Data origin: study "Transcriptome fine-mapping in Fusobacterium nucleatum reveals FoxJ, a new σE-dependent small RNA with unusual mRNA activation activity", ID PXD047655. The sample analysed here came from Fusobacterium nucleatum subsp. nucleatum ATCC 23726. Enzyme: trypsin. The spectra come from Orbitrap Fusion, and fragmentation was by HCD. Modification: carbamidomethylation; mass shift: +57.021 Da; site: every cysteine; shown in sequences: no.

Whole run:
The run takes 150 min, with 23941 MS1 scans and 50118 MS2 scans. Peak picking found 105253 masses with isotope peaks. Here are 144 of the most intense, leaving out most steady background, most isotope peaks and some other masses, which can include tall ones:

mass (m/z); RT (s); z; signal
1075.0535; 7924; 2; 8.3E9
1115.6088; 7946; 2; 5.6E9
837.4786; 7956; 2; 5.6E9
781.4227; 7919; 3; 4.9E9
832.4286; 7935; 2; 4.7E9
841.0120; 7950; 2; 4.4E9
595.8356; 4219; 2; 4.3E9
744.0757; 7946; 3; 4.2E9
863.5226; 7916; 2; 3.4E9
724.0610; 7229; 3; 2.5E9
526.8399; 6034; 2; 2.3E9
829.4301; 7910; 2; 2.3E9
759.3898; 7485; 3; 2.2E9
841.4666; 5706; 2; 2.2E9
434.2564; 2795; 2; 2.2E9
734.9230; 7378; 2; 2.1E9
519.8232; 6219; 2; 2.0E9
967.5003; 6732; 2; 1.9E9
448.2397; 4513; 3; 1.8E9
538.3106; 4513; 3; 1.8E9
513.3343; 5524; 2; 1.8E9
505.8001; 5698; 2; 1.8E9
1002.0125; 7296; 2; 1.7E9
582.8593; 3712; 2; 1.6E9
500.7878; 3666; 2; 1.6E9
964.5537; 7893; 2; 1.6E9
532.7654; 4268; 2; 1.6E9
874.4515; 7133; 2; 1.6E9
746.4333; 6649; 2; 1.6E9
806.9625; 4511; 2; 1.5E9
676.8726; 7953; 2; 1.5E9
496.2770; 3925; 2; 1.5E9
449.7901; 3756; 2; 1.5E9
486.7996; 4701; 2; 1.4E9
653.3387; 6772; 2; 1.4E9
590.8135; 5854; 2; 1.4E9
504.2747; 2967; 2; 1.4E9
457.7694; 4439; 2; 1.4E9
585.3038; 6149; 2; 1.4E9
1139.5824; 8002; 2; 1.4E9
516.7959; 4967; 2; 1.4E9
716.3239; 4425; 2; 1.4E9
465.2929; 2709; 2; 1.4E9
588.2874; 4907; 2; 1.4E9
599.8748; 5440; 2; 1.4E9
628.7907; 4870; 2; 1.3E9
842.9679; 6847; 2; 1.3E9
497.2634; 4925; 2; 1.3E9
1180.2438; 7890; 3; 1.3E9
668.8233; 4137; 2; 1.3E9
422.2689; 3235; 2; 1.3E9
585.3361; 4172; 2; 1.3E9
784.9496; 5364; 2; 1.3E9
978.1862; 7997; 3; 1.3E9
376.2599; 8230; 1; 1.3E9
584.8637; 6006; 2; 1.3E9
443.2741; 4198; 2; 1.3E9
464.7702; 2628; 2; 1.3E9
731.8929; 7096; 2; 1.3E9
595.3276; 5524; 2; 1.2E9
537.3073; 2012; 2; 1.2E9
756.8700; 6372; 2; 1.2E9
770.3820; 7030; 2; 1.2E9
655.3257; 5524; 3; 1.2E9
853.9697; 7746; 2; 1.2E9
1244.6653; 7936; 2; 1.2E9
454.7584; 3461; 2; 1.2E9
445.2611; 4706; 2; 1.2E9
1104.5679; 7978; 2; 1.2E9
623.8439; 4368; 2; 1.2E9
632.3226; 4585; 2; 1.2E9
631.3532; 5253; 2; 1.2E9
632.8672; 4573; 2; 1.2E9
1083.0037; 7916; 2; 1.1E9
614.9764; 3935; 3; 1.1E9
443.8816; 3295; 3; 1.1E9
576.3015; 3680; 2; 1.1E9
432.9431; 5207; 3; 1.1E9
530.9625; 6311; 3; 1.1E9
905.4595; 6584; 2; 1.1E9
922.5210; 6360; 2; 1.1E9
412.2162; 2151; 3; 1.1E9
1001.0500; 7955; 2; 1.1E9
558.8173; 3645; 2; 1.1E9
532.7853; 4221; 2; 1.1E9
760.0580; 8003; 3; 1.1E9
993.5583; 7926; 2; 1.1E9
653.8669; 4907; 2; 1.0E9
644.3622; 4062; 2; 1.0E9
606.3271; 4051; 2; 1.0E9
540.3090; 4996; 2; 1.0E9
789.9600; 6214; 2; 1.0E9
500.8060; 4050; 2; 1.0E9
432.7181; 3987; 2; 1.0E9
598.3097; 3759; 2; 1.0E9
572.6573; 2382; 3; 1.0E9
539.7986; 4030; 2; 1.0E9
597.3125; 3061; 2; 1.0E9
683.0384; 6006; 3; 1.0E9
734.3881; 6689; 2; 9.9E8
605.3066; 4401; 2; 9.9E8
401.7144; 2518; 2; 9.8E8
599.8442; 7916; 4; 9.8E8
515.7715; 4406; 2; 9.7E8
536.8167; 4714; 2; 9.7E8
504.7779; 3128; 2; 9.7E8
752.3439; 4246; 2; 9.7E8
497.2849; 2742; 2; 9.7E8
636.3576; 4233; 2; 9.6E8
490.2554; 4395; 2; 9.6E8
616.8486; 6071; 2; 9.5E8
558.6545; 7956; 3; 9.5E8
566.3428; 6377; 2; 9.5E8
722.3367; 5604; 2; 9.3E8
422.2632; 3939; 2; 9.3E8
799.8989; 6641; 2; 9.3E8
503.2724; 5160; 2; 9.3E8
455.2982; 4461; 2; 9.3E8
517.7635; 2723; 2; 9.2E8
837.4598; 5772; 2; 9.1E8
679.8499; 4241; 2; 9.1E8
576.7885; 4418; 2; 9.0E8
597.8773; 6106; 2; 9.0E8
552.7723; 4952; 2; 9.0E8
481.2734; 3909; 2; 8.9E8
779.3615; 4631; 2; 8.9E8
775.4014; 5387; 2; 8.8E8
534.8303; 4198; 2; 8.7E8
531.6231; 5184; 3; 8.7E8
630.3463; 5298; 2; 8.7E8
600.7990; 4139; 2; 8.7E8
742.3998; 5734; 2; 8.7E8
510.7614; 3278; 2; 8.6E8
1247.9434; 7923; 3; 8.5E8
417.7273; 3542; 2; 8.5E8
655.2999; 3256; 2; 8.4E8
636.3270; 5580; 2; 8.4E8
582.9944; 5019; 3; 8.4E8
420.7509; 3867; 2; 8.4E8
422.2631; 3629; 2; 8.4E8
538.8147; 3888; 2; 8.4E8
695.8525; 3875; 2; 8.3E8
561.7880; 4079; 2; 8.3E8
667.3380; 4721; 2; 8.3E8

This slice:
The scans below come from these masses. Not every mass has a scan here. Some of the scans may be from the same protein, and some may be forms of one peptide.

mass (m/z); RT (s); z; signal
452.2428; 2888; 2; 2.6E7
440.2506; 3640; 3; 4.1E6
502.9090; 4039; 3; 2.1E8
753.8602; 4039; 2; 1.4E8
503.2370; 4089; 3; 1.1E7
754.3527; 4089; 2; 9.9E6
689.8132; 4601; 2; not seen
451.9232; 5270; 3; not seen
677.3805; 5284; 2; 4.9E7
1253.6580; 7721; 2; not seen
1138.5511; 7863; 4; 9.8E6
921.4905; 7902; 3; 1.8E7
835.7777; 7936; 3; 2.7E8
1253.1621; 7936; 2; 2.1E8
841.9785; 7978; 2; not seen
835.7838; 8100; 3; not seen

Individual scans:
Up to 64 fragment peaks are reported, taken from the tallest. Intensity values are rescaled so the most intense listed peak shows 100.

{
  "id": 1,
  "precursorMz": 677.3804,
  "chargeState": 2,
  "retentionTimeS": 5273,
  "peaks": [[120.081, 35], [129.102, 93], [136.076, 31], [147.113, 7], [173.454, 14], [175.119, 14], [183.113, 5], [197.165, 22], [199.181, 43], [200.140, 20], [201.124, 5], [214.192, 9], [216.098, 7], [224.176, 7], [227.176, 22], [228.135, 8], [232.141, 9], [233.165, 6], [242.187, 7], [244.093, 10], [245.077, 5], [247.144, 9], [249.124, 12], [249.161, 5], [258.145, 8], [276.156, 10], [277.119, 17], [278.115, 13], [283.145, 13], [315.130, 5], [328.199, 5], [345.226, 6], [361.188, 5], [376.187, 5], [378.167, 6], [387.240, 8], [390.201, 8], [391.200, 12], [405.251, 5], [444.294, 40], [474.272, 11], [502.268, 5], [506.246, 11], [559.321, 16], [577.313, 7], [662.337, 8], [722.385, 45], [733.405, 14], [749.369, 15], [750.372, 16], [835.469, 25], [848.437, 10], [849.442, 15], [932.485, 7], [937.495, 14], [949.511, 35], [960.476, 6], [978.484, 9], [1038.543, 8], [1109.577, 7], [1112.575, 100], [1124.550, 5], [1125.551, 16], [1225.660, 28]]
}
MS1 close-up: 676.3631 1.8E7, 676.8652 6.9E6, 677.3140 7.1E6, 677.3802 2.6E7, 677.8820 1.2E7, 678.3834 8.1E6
ID: KIYNIYDVIGR [99%]
Interpreted peaks: 136.076 (immonium Y) | 175.119 (y1) | 200.140 (NI-CO internal) | 214.192 (a2) | 224.176 (b2-H2O) | 228.135 (NI internal) | 232.141 (y2) | 242.187 (b2) | 278.115 (YN internal) | 328.199 (y3-NH3) | 345.226 (y3) | 378.167 (YDV internal) | 387.240 (b3-H2O) | 391.200 (IYN internal) | 405.251 (b3) | 444.294 (y4) | 502.268 (b4-NH3) | 559.321 (y5) | 722.385 (y6) | 835.469 (y7) | 932.485 (y8-NH3) | 949.511 (y8) | 1112.575 (y9) | 1225.660 (y10)
Likely also present: ILFEVSGVTEEK [z=2] - 147.113 (y1) | 227.176 (b2) | 276.156 (y2) | 506.246 (y4) | 662.337 (y6) | 749.369 (y7) | 848.437 (y8) | 1124.550 (y10)

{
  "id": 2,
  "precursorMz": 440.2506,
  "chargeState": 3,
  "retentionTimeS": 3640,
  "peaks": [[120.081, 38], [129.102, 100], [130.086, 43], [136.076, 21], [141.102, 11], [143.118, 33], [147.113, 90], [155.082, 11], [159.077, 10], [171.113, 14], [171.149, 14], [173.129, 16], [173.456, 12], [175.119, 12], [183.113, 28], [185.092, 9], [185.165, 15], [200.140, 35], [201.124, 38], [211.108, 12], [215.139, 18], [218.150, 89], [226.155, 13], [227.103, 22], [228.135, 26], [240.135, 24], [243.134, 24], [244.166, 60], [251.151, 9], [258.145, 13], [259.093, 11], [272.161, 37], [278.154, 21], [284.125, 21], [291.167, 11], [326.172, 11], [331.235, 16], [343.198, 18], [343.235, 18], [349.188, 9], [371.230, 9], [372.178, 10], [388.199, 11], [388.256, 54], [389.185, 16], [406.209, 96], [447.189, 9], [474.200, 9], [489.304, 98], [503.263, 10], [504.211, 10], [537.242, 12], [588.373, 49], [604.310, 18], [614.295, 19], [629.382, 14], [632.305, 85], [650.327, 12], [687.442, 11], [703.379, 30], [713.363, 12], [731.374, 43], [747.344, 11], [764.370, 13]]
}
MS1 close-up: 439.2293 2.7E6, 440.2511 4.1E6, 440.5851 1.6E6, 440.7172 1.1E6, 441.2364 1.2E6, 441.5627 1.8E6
ID: KGYGPEVVTGIAK [50%]; alternatively KGYGPEVVTGLAK [50%]
The sequence fits with Ile and with Leu.
Interpreted peaks for the first candidate: 129.102 (y1-H2O) | 130.086 (y1-NH3) | 136.076 (immonium Y) | 143.118 (GI-CO internal) | 147.113 (y1) | 155.082 (GP internal) | 159.077 (TG internal) | 171.113 (GI internal) | 200.140 (y2-H2O) | 201.124 (y2-NH3) | 218.150 (y2) | 227.103 (PE internal) | 240.135 (VTG-H2O internal) | 258.145 (VTG internal) | 272.161 (TGI internal) | 284.125 (GPE internal) | 326.172 (PEV internal) | 331.235 (y3) | 343.198 (TGIA internal) | 349.188 (b3) | 371.230 (y4-NH3) | 388.199 (b4-H2O) | 388.256 (y4) | 389.185 (b4-NH3) | 406.209 (b4) | 447.189 (YGPE internal) | 489.304 (y5) | 503.263 (b5) | 588.373 (y6) | 604.310 (a6) | 614.295 (b6-H2O) | 632.305 (b6) | 687.442 (y7) | 703.379 (a7) | 713.363 (b7-H2O) | 731.374 (b7)

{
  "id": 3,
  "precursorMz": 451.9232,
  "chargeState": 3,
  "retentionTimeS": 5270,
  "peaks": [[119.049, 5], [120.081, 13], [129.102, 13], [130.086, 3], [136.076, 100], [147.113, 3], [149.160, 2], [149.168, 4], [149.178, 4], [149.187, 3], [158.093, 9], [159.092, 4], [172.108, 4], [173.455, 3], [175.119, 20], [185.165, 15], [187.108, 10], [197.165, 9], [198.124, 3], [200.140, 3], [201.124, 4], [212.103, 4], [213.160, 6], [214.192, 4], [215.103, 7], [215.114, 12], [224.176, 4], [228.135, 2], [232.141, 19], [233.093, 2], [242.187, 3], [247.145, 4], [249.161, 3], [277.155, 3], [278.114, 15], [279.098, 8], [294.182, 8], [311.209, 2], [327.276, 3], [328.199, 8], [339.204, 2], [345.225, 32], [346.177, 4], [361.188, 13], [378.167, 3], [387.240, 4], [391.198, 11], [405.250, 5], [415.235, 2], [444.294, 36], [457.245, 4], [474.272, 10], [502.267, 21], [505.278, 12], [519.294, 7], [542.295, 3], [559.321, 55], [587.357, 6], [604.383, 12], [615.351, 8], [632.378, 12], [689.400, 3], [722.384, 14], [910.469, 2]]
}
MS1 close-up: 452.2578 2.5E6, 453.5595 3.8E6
Same neutral mass as scan 1, at another charge and at about the same time. The peaks in common include that scan's b2, b3, y1, y2, y3, y4, y5 and y6.
ID: KIYNIYDVIGR [99%]
Interpreted peaks: 136.076 (immonium Y) | 158.093 (y1-NH3) | 175.119 (y1) | 185.165 (VI-CO internal) | 187.108 (DV-CO internal) | 200.140 (NI-CO internal) | 213.160 (VI internal) | 214.192 (a2) | 215.103 (DV internal) | 215.114 (y2-NH3) | 224.176 (b2-H2O) | 228.135 (NI internal) | 232.141 (y2) | 242.187 (b2) | 249.161 (IY-CO internal) | 277.155 (IY internal) | 278.114 (YN internal) | 279.098 (YD internal) | 328.199 (y3-NH3) | 345.225 (y3) | 378.167 (YDV internal) | 387.240 (b3-H2O) | 391.198 (IYN internal) | 405.250 (b3) | 444.294 (y4) | 502.267 (b4-NH3) | 519.294 (b4) | 542.295 (y5-NH3) | 559.321 (y5) | 604.383 (a5) | 615.351 (b5-NH3) | 632.378 (b5) | 722.384 (y6) | 910.469 (b7)

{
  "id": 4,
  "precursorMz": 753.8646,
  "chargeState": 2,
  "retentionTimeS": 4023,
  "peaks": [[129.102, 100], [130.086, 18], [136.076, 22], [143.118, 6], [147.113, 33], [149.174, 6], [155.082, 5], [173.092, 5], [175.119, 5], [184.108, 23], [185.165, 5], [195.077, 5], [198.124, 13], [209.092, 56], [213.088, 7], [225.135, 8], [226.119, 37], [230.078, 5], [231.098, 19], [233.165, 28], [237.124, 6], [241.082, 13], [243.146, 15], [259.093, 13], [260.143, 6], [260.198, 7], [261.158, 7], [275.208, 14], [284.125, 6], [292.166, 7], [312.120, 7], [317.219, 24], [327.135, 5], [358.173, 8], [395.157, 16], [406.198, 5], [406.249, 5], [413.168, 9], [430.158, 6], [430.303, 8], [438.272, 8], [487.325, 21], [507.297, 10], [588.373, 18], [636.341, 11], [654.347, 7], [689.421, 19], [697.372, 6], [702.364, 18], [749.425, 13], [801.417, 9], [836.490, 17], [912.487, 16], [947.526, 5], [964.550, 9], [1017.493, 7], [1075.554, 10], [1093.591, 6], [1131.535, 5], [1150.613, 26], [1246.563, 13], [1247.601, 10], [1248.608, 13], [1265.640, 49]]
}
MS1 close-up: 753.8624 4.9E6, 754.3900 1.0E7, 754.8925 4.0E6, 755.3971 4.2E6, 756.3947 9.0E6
ID: LFDNSEFSEYKK [90%]
Interpreted peaks: 129.102 (y1-H2O) | 130.086 (y1-NH3) | 136.076 (immonium Y) | 147.113 (y1) | 233.165 (a2) | 261.158 (b2) | 275.208 (y2) | 358.173 (b3-H2O) | 438.272 (y3) | 636.341 (y5-H2O) | 654.347 (y5) | 801.417 (y6) | 1017.493 (y8) | 1131.535 (y9) | 1246.563 (y10)
Likely also present: EEATYYIETMKK [z=2] - 259.093 (b2) | 406.249 (y3) | 507.297 (y4) | 749.425 (y6) | 912.487 (y7) | 1075.554 (y8)

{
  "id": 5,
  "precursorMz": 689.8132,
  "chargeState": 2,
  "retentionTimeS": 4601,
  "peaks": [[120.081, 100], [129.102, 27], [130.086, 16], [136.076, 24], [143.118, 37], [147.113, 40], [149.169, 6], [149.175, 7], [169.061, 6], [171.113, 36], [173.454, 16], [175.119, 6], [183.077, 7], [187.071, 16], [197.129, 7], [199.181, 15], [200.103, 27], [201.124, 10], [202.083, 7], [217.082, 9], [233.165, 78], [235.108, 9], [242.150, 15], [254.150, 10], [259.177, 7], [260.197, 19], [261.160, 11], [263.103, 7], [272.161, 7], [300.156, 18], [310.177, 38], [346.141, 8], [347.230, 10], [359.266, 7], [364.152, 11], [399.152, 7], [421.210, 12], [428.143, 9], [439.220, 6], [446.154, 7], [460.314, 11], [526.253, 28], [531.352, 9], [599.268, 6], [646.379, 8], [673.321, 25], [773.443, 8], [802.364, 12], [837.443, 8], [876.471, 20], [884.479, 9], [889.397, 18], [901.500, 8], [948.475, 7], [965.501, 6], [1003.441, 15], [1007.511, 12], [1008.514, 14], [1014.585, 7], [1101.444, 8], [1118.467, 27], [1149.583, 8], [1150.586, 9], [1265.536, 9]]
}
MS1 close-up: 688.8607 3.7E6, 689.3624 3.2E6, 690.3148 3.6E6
Against scan 4, the neutral mass is about 128.10 Da lighter. The peaks in common include scan 4's b2 and y1. Shifted by that mass: that scan's y3 to 310.177 (y2 here), y5 to 526.253 (y4 here), y6 to 673.321 (y5 here), y8 to 889.397 (y7 here), y9 to 1003.441 (y8 here).
ID: LFDNSEFSEYK [99%]
Interpreted peaks: 120.081 (immonium F) | 129.102 (y1-H2O) | 130.086 (y1-NH3) | 136.076 (immonium Y) | 147.113 (y1) | 202.083 (NS internal) | 217.082 (SE internal) | 233.165 (a2) | 235.108 (FS internal) | 261.160 (b2) | 263.103 (FD internal) | 310.177 (y2) | 346.141 (SEF-H2O internal) | 364.152 (SEF internal) | 421.210 (y3-H2O) | 439.220 (y3) | 446.154 (DNSE internal) | 526.253 (y4) | 673.321 (y5) | 802.364 (y6) | 889.397 (y7) | 1003.441 (y8) | 1101.444 (y9-NH3) | 1118.467 (y9) | 1265.536 (y10)

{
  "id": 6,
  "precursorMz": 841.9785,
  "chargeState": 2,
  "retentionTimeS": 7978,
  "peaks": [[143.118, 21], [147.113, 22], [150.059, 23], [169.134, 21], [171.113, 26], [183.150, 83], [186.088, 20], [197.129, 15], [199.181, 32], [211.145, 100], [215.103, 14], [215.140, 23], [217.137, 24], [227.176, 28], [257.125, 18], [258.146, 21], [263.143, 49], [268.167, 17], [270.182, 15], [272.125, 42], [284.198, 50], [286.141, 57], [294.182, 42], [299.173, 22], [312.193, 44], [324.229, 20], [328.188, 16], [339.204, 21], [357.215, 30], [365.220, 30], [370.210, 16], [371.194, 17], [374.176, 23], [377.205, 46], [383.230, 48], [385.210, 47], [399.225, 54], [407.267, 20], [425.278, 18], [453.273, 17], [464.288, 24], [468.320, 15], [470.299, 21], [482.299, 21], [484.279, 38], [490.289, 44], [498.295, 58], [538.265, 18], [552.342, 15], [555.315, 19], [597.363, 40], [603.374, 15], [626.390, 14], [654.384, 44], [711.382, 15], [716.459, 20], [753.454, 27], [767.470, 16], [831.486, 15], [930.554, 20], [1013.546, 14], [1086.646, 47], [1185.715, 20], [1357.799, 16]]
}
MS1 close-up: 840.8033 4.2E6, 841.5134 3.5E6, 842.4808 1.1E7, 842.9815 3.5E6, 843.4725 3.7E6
ID: VDGLLVGVIANAQGLLM [99%]
Interpreted peaks: 150.059 (y1) | 215.103 (b2) | 263.143 (y2) | 272.125 (b3) | 357.215 (a4) | 385.210 (b4) | 470.299 (a5) | 498.295 (b5) | 597.363 (b6) | 626.390 (a7) | 654.384 (b7) | 753.454 (b8)

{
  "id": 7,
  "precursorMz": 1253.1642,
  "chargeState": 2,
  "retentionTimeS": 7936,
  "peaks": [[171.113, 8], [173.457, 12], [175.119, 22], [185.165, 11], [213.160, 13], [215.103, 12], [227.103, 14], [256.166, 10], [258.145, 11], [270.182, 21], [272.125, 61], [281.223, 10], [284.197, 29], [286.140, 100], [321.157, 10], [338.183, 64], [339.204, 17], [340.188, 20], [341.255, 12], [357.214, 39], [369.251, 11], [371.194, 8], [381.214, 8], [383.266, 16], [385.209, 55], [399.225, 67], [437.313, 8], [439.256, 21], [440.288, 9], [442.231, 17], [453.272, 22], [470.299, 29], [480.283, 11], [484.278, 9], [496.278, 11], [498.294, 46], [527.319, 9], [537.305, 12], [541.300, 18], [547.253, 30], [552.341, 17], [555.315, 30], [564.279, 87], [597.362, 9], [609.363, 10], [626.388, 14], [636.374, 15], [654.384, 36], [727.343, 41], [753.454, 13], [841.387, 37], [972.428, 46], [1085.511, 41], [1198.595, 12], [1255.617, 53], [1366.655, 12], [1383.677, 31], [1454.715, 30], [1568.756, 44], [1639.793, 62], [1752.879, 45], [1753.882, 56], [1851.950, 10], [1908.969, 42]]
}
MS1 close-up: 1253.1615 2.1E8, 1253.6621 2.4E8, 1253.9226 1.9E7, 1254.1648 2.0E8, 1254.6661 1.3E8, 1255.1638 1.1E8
Relative to scan 6, the neutral mass is about 822.37 Da heavier. Recurring here: that scan's b2, b3, b4, b5, b6, b7 and b8. Moved by the same mass: that scan's y1 to 972.428 (y7 here), y2 to 1085.511 (y8 here).
ID: VDGLLVGVIANAQGLLMNYPEYR [99%]
Interpreted peaks: 171.113 (GL internal) | 175.119 (y1) | 185.165 (LV-CO internal) | 213.160 (LV internal) | 215.103 (b2) | 227.103 (PE internal) | 256.166 (VGV internal) | 270.182 (LVG internal) | 272.125 (b3) | 284.197 (GLL internal) | 286.140 (DGL internal) | 321.157 (y2-NH3) | 338.183 (y2) | 357.214 (a4) | 369.251 (LVGV internal) | 383.266 (GLLV internal) | 385.209 (b4) | 399.225 (DGLL internal) | 470.299 (a5) | 480.283 (b5-H2O) | 498.294 (b5) | 547.253 (y4-NH3) | 564.279 (y4) | 597.362 (b6) | 626.388 (a7) | 636.374 (b7-H2O) | 654.384 (b7) | 727.343 (y5) | 753.454 (b8) | 841.387 (y6) | 972.428 (y7) | 1085.511 (y8) | 1198.595 (y9) | 1255.617 (y10) | 1366.655 (y11-NH3) | 1383.677 (y11) | 1454.715 (y12) | 1568.756 (y13) | 1639.793 (y14) | 1752.879 (y15) | 1753.882 (y15 isotope) | 1851.950 (y16) | 1908.969 (y17)

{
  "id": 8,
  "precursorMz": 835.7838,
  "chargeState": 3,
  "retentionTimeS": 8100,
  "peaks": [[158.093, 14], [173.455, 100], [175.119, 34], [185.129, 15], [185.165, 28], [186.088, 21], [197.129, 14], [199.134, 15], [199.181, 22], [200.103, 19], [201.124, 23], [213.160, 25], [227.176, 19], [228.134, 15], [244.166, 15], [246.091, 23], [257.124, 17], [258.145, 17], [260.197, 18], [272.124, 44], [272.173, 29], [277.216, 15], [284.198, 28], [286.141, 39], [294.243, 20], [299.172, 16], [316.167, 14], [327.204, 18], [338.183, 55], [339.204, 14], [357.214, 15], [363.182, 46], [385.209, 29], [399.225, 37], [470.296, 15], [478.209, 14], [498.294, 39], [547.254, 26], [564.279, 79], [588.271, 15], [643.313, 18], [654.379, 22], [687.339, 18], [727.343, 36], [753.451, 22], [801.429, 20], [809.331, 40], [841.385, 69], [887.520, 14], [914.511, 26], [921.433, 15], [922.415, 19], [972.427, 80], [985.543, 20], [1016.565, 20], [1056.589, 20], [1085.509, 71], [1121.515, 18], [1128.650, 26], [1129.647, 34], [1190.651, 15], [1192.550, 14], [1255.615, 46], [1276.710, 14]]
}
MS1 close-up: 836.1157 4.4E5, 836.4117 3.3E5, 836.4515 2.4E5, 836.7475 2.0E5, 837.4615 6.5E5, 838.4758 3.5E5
Same neutral mass as scan 7, at another charge, but 3 min later. Shared peaks include that scan's y1, y2, y4, y5, y6, y7, y8 and y10.
ID: VDGLLVGVIANAQGLLMNYPEYR [90%]
Interpreted peaks: 158.093 (y1-NH3) | 175.119 (y1) | 257.124 (ANA internal) | 272.124 (b3) | 284.198 (GLL internal) | 286.141 (DGL internal) | 299.172 (IAN internal) | 338.183 (y2) | 357.214 (a4) | 385.209 (b4) | 399.225 (DGLL internal) | 470.296 (a5) | 478.209 (y7-NH3++) | 498.294 (b5) | 547.254 (y4-NH3) | 564.279 (y4) | 654.379 (b7) | 727.343 (y5) | 753.451 (b8) | 841.385 (y6) | 972.427 (y7) | 1085.509 (y8) | 1255.615 (y10)

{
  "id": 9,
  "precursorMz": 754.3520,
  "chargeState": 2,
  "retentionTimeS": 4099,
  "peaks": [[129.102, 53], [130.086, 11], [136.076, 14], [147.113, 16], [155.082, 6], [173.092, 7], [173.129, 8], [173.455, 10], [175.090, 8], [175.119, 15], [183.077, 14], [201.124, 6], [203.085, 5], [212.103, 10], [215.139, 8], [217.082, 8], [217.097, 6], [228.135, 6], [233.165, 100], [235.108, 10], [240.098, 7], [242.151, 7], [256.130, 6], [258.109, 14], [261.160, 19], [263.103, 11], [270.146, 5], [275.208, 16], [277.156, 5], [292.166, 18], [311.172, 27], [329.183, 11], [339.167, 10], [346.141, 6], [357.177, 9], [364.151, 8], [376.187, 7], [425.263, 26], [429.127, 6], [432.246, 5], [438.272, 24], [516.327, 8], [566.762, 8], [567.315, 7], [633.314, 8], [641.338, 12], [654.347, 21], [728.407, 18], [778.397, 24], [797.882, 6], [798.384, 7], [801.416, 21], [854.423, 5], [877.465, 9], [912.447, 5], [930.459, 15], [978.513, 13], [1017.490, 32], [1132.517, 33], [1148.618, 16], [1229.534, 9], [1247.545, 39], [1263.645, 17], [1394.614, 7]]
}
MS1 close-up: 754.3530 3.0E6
Against scan 4, this peptide measures about 0.97 Da heavier. The peaks in common include that scan's b2, y1, y2, y3, y5, y6 and y8. Moved by the same mass: scan 4's y9 to 1132.517, y10 to 1247.545.
ID: LFDN(+0.98)SEFSEYKK [99%]
Interpreted peaks: 129.102 (y1-H2O) | 130.086 (y1-NH3) | 136.076 (immonium Y) | 147.113 (y1) | 217.082 (SE internal) | 217.097 (FS-H2O internal) | 233.165 (a2) | 235.108 (FS internal) | 261.160 (b2) | 263.103 (FD internal) | 275.208 (y2) | 292.166 (YK internal) | 346.141 (SEF-H2O internal) | 364.151 (SEF internal) | 376.187 (b3) | 438.272 (y3) | 566.762 (y9++) | 567.315 (y4) | 654.347 (y5) | 801.416 (y6) | 912.447 (y7-H2O) | 930.459 (y7) | 1017.490 (y8) | 1132.517 (y9) | 1229.534 (y10-H2O) | 1247.545 (y10) | 1394.614 (y11)

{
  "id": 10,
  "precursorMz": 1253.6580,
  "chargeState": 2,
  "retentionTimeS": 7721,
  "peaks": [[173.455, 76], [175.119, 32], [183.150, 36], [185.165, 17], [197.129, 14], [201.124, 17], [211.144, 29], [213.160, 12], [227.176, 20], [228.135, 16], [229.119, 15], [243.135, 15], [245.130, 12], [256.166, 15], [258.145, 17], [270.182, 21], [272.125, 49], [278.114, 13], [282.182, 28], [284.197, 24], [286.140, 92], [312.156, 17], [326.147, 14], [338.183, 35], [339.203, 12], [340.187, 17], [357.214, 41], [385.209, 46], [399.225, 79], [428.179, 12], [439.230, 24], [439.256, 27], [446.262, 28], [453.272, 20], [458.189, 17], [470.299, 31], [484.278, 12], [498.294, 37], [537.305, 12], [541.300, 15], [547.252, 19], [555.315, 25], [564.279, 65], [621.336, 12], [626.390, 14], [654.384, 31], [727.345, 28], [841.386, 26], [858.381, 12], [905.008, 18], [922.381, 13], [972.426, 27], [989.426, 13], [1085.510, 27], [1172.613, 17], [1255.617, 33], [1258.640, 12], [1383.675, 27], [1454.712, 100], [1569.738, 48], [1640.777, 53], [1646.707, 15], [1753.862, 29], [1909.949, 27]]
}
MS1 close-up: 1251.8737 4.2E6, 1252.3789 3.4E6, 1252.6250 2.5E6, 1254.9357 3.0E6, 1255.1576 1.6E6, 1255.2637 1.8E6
Relative to scan 8, the neutral mass is about 0.97 Da heavier. Shared peaks include scan 8's y1, y2, y4, y5, y6, y7, y8 and y10.
ID: VDGLLVGVIAN(+0.98)AQGLLMNYPEYR [99%]
Interpreted peaks: 175.119 (y1) | 185.165 (LV-CO internal) | 213.160 (LV internal) | 227.176 (LL internal) | 245.130 (LM internal) | 256.166 (VGV internal) | 270.182 (LVG internal) | 272.125 (b3) | 278.114 (NY internal) | 284.197 (GLL internal) | 286.140 (DGL internal) | 338.183 (y2) | 357.214 (a4) | 385.209 (b4) | 399.225 (DGLL internal) | 470.299 (a5) | 498.294 (b5) | 547.252 (y4-NH3) | 564.279 (y4) | 626.390 (a7) | 654.384 (b7) | 727.345 (y5) | 841.386 (y6) | 972.426 (y7) | 1085.510 (y8) | 1255.617 (y10) | 1383.675 (y11) | 1454.712 (y12) | 1569.738 (y13) | 1640.777 (y14) | 1753.862 (y15) | 1909.949 (y17)

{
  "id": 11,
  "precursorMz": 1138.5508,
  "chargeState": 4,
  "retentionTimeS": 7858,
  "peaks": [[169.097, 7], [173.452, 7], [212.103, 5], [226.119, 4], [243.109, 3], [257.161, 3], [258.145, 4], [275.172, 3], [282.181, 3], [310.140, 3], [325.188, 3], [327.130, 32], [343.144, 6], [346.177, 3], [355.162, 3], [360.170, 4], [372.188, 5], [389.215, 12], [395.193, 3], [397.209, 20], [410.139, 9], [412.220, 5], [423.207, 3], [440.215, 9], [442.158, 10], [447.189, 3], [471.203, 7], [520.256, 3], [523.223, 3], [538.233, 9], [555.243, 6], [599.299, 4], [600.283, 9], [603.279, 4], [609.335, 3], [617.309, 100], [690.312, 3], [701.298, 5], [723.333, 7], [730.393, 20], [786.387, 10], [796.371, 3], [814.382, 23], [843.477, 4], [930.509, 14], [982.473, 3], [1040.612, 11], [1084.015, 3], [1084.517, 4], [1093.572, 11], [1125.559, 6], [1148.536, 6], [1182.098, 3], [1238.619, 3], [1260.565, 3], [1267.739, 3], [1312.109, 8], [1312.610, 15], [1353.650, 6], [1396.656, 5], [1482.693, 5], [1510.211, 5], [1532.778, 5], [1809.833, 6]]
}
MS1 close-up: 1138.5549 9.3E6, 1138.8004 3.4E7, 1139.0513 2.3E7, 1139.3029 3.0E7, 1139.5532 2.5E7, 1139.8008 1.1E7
ID: KYMDYLPAYDLEFFRVDEPTEPALDPNDLYSIIPMNQK [90%]
Interpreted peaks: 169.097 (PA internal) | 212.103 (PN internal) | 243.109 (NQ internal) | 257.161 (y2-H2O) | 258.145 (y2-NH3) | 275.172 (y2) | 282.181 (LPA internal) | 327.130 (DPN internal) | 343.144 (PMN internal) | 372.188 (y3-NH3) | 389.215 (y3) | 397.209 (PALD internal) | 410.139 (YMD internal) | 423.207 (b3) | 440.215 (LDPN internal) | 442.158 (DPND internal) | 447.189 (PAYD internal) | 471.203 (PMNQ internal) | 520.256 (y4) | 523.223 (MDYL internal) | 538.233 (b4) | 600.283 (y5-NH3) | 603.279 (PNDLY internal) | 617.309 (y5) | 690.312 (PNDLYS internal) | 701.298 (b5) | 730.393 (y6) | 786.387 (a6) | 796.371 (b6-H2O) | 814.382 (b6) | 843.477 (y7) | 930.509 (y8) | 982.473 (b8) | 1084.015 (b17++) | 1084.517 (b17++ isotope) | 1093.572 (y9) | 1148.536 (b18++) | 1260.565 (b10) | 1312.109 (b21++) | 1312.610 (b21++ isotope) | 1510.211 (b25++) | 1532.778 (y13)

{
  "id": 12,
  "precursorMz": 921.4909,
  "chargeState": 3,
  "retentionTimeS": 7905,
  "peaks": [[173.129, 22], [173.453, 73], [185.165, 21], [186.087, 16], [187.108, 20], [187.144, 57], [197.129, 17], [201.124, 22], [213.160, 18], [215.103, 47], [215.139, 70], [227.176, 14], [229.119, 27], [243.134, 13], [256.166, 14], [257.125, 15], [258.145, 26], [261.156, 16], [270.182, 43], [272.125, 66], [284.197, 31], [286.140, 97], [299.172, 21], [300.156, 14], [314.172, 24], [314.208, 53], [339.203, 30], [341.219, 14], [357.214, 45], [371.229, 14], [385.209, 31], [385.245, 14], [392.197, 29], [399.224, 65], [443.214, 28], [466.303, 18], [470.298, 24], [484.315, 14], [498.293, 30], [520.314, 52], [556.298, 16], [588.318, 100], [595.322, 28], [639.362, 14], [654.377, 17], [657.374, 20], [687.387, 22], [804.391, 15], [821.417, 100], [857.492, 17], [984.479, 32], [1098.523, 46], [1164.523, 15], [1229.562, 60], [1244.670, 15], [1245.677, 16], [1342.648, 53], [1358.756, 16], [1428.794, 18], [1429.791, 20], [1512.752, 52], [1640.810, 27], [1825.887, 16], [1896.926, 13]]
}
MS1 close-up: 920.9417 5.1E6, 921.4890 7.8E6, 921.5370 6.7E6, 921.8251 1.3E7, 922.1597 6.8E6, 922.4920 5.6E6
Relative to scan 8, the neutral mass is about 257.12 Da heavier. The peaks in common include scan 8's b3, b4, b5 and b7. Moved by the same mass: scan 8's y4 to 821.417 (y6 here), y5 to 984.479 (y7 here), y6 to 1098.523 (y8 here), y7 to 1229.562 (y9 here), y8 to 1342.648 (y10 here).
ID: VDGLLVGVIANAQGLLMNYPEYREK [99%]
Interpreted peaks: 187.108 (a2) | 215.103 (b2) | 256.166 (VGV internal) | 257.125 (ANA internal) | 258.145 (y2-H2O) | 270.182 (LVG internal) | 272.125 (b3) | 284.197 (GLL internal) | 286.140 (DGL internal) | 299.172 (IAN internal) | 341.219 (GVIA internal) | 357.214 (a4) | 385.209 (b4) | 399.224 (DGLL internal) | 470.298 (a5) | 498.293 (b5) | 595.322 (y4) | 654.377 (b7) | 804.391 (y6-NH3) | 821.417 (y6) | 984.479 (y7) | 1098.523 (y8) | 1229.562 (y9) | 1342.648 (y10) | 1512.752 (y12) | 1640.810 (y13) | 1825.887 (y15) | 1896.926 (y16)
Likely also present: TIVVAIETMILHPIYK [z=2] - 215.139 (b2) | 314.208 (b3) | 484.315 (b5) | 520.314 (y4) | 657.374 (y5) | 1244.670 (y10) | 1428.794 (y12)

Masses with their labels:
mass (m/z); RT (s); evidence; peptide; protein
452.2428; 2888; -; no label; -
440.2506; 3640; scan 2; KGYGPEVVTGIAK (I or L uncertain); gcdA
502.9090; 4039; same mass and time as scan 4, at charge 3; LFDNSEFSEYKK; gcdA
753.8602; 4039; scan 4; LFDNSEFSEYKK; gcdA
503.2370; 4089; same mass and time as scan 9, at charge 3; LFDN(+0.98)SEFSEYKK; gcdA
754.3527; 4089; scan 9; LFDN(+0.98)SEFSEYKK; gcdA
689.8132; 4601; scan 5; LFDNSEFSEYK; gcdA
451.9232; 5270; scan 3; KIYNIYDVIGR; gcdA
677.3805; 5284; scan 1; KIYNIYDVIGR; gcdA
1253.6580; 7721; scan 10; VDGLLVGVIAN(+0.98)AQGLLMNYPEYR; gcdA
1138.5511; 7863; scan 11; KYMDYLPAYDLEFFRVDEPTEPALDPNDLYSIIPMNQK; gcdA
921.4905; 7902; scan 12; VDGLLVGVIANAQGLLMNYPEYREK; gcdA
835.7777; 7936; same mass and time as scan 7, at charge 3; VDGLLVGVIANAQGLLMNYPEYR; gcdA
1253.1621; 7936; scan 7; VDGLLVGVIANAQGLLMNYPEYR; gcdA
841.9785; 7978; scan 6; VDGLLVGVIANAQGLLM; gcdA
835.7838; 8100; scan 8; VDGLLVGVIANAQGLLMNYPEYR; gcdA

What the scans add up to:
- Scans 1, 2, 3, 4, 5, 6, 7, 8, 9, 10, 11 and 12: 8 peptides of Glutaconyl-CoA decarboxylase subunit alpha (gcdA, D5RC23). These scans cover residues 279-376 of its 584 residues.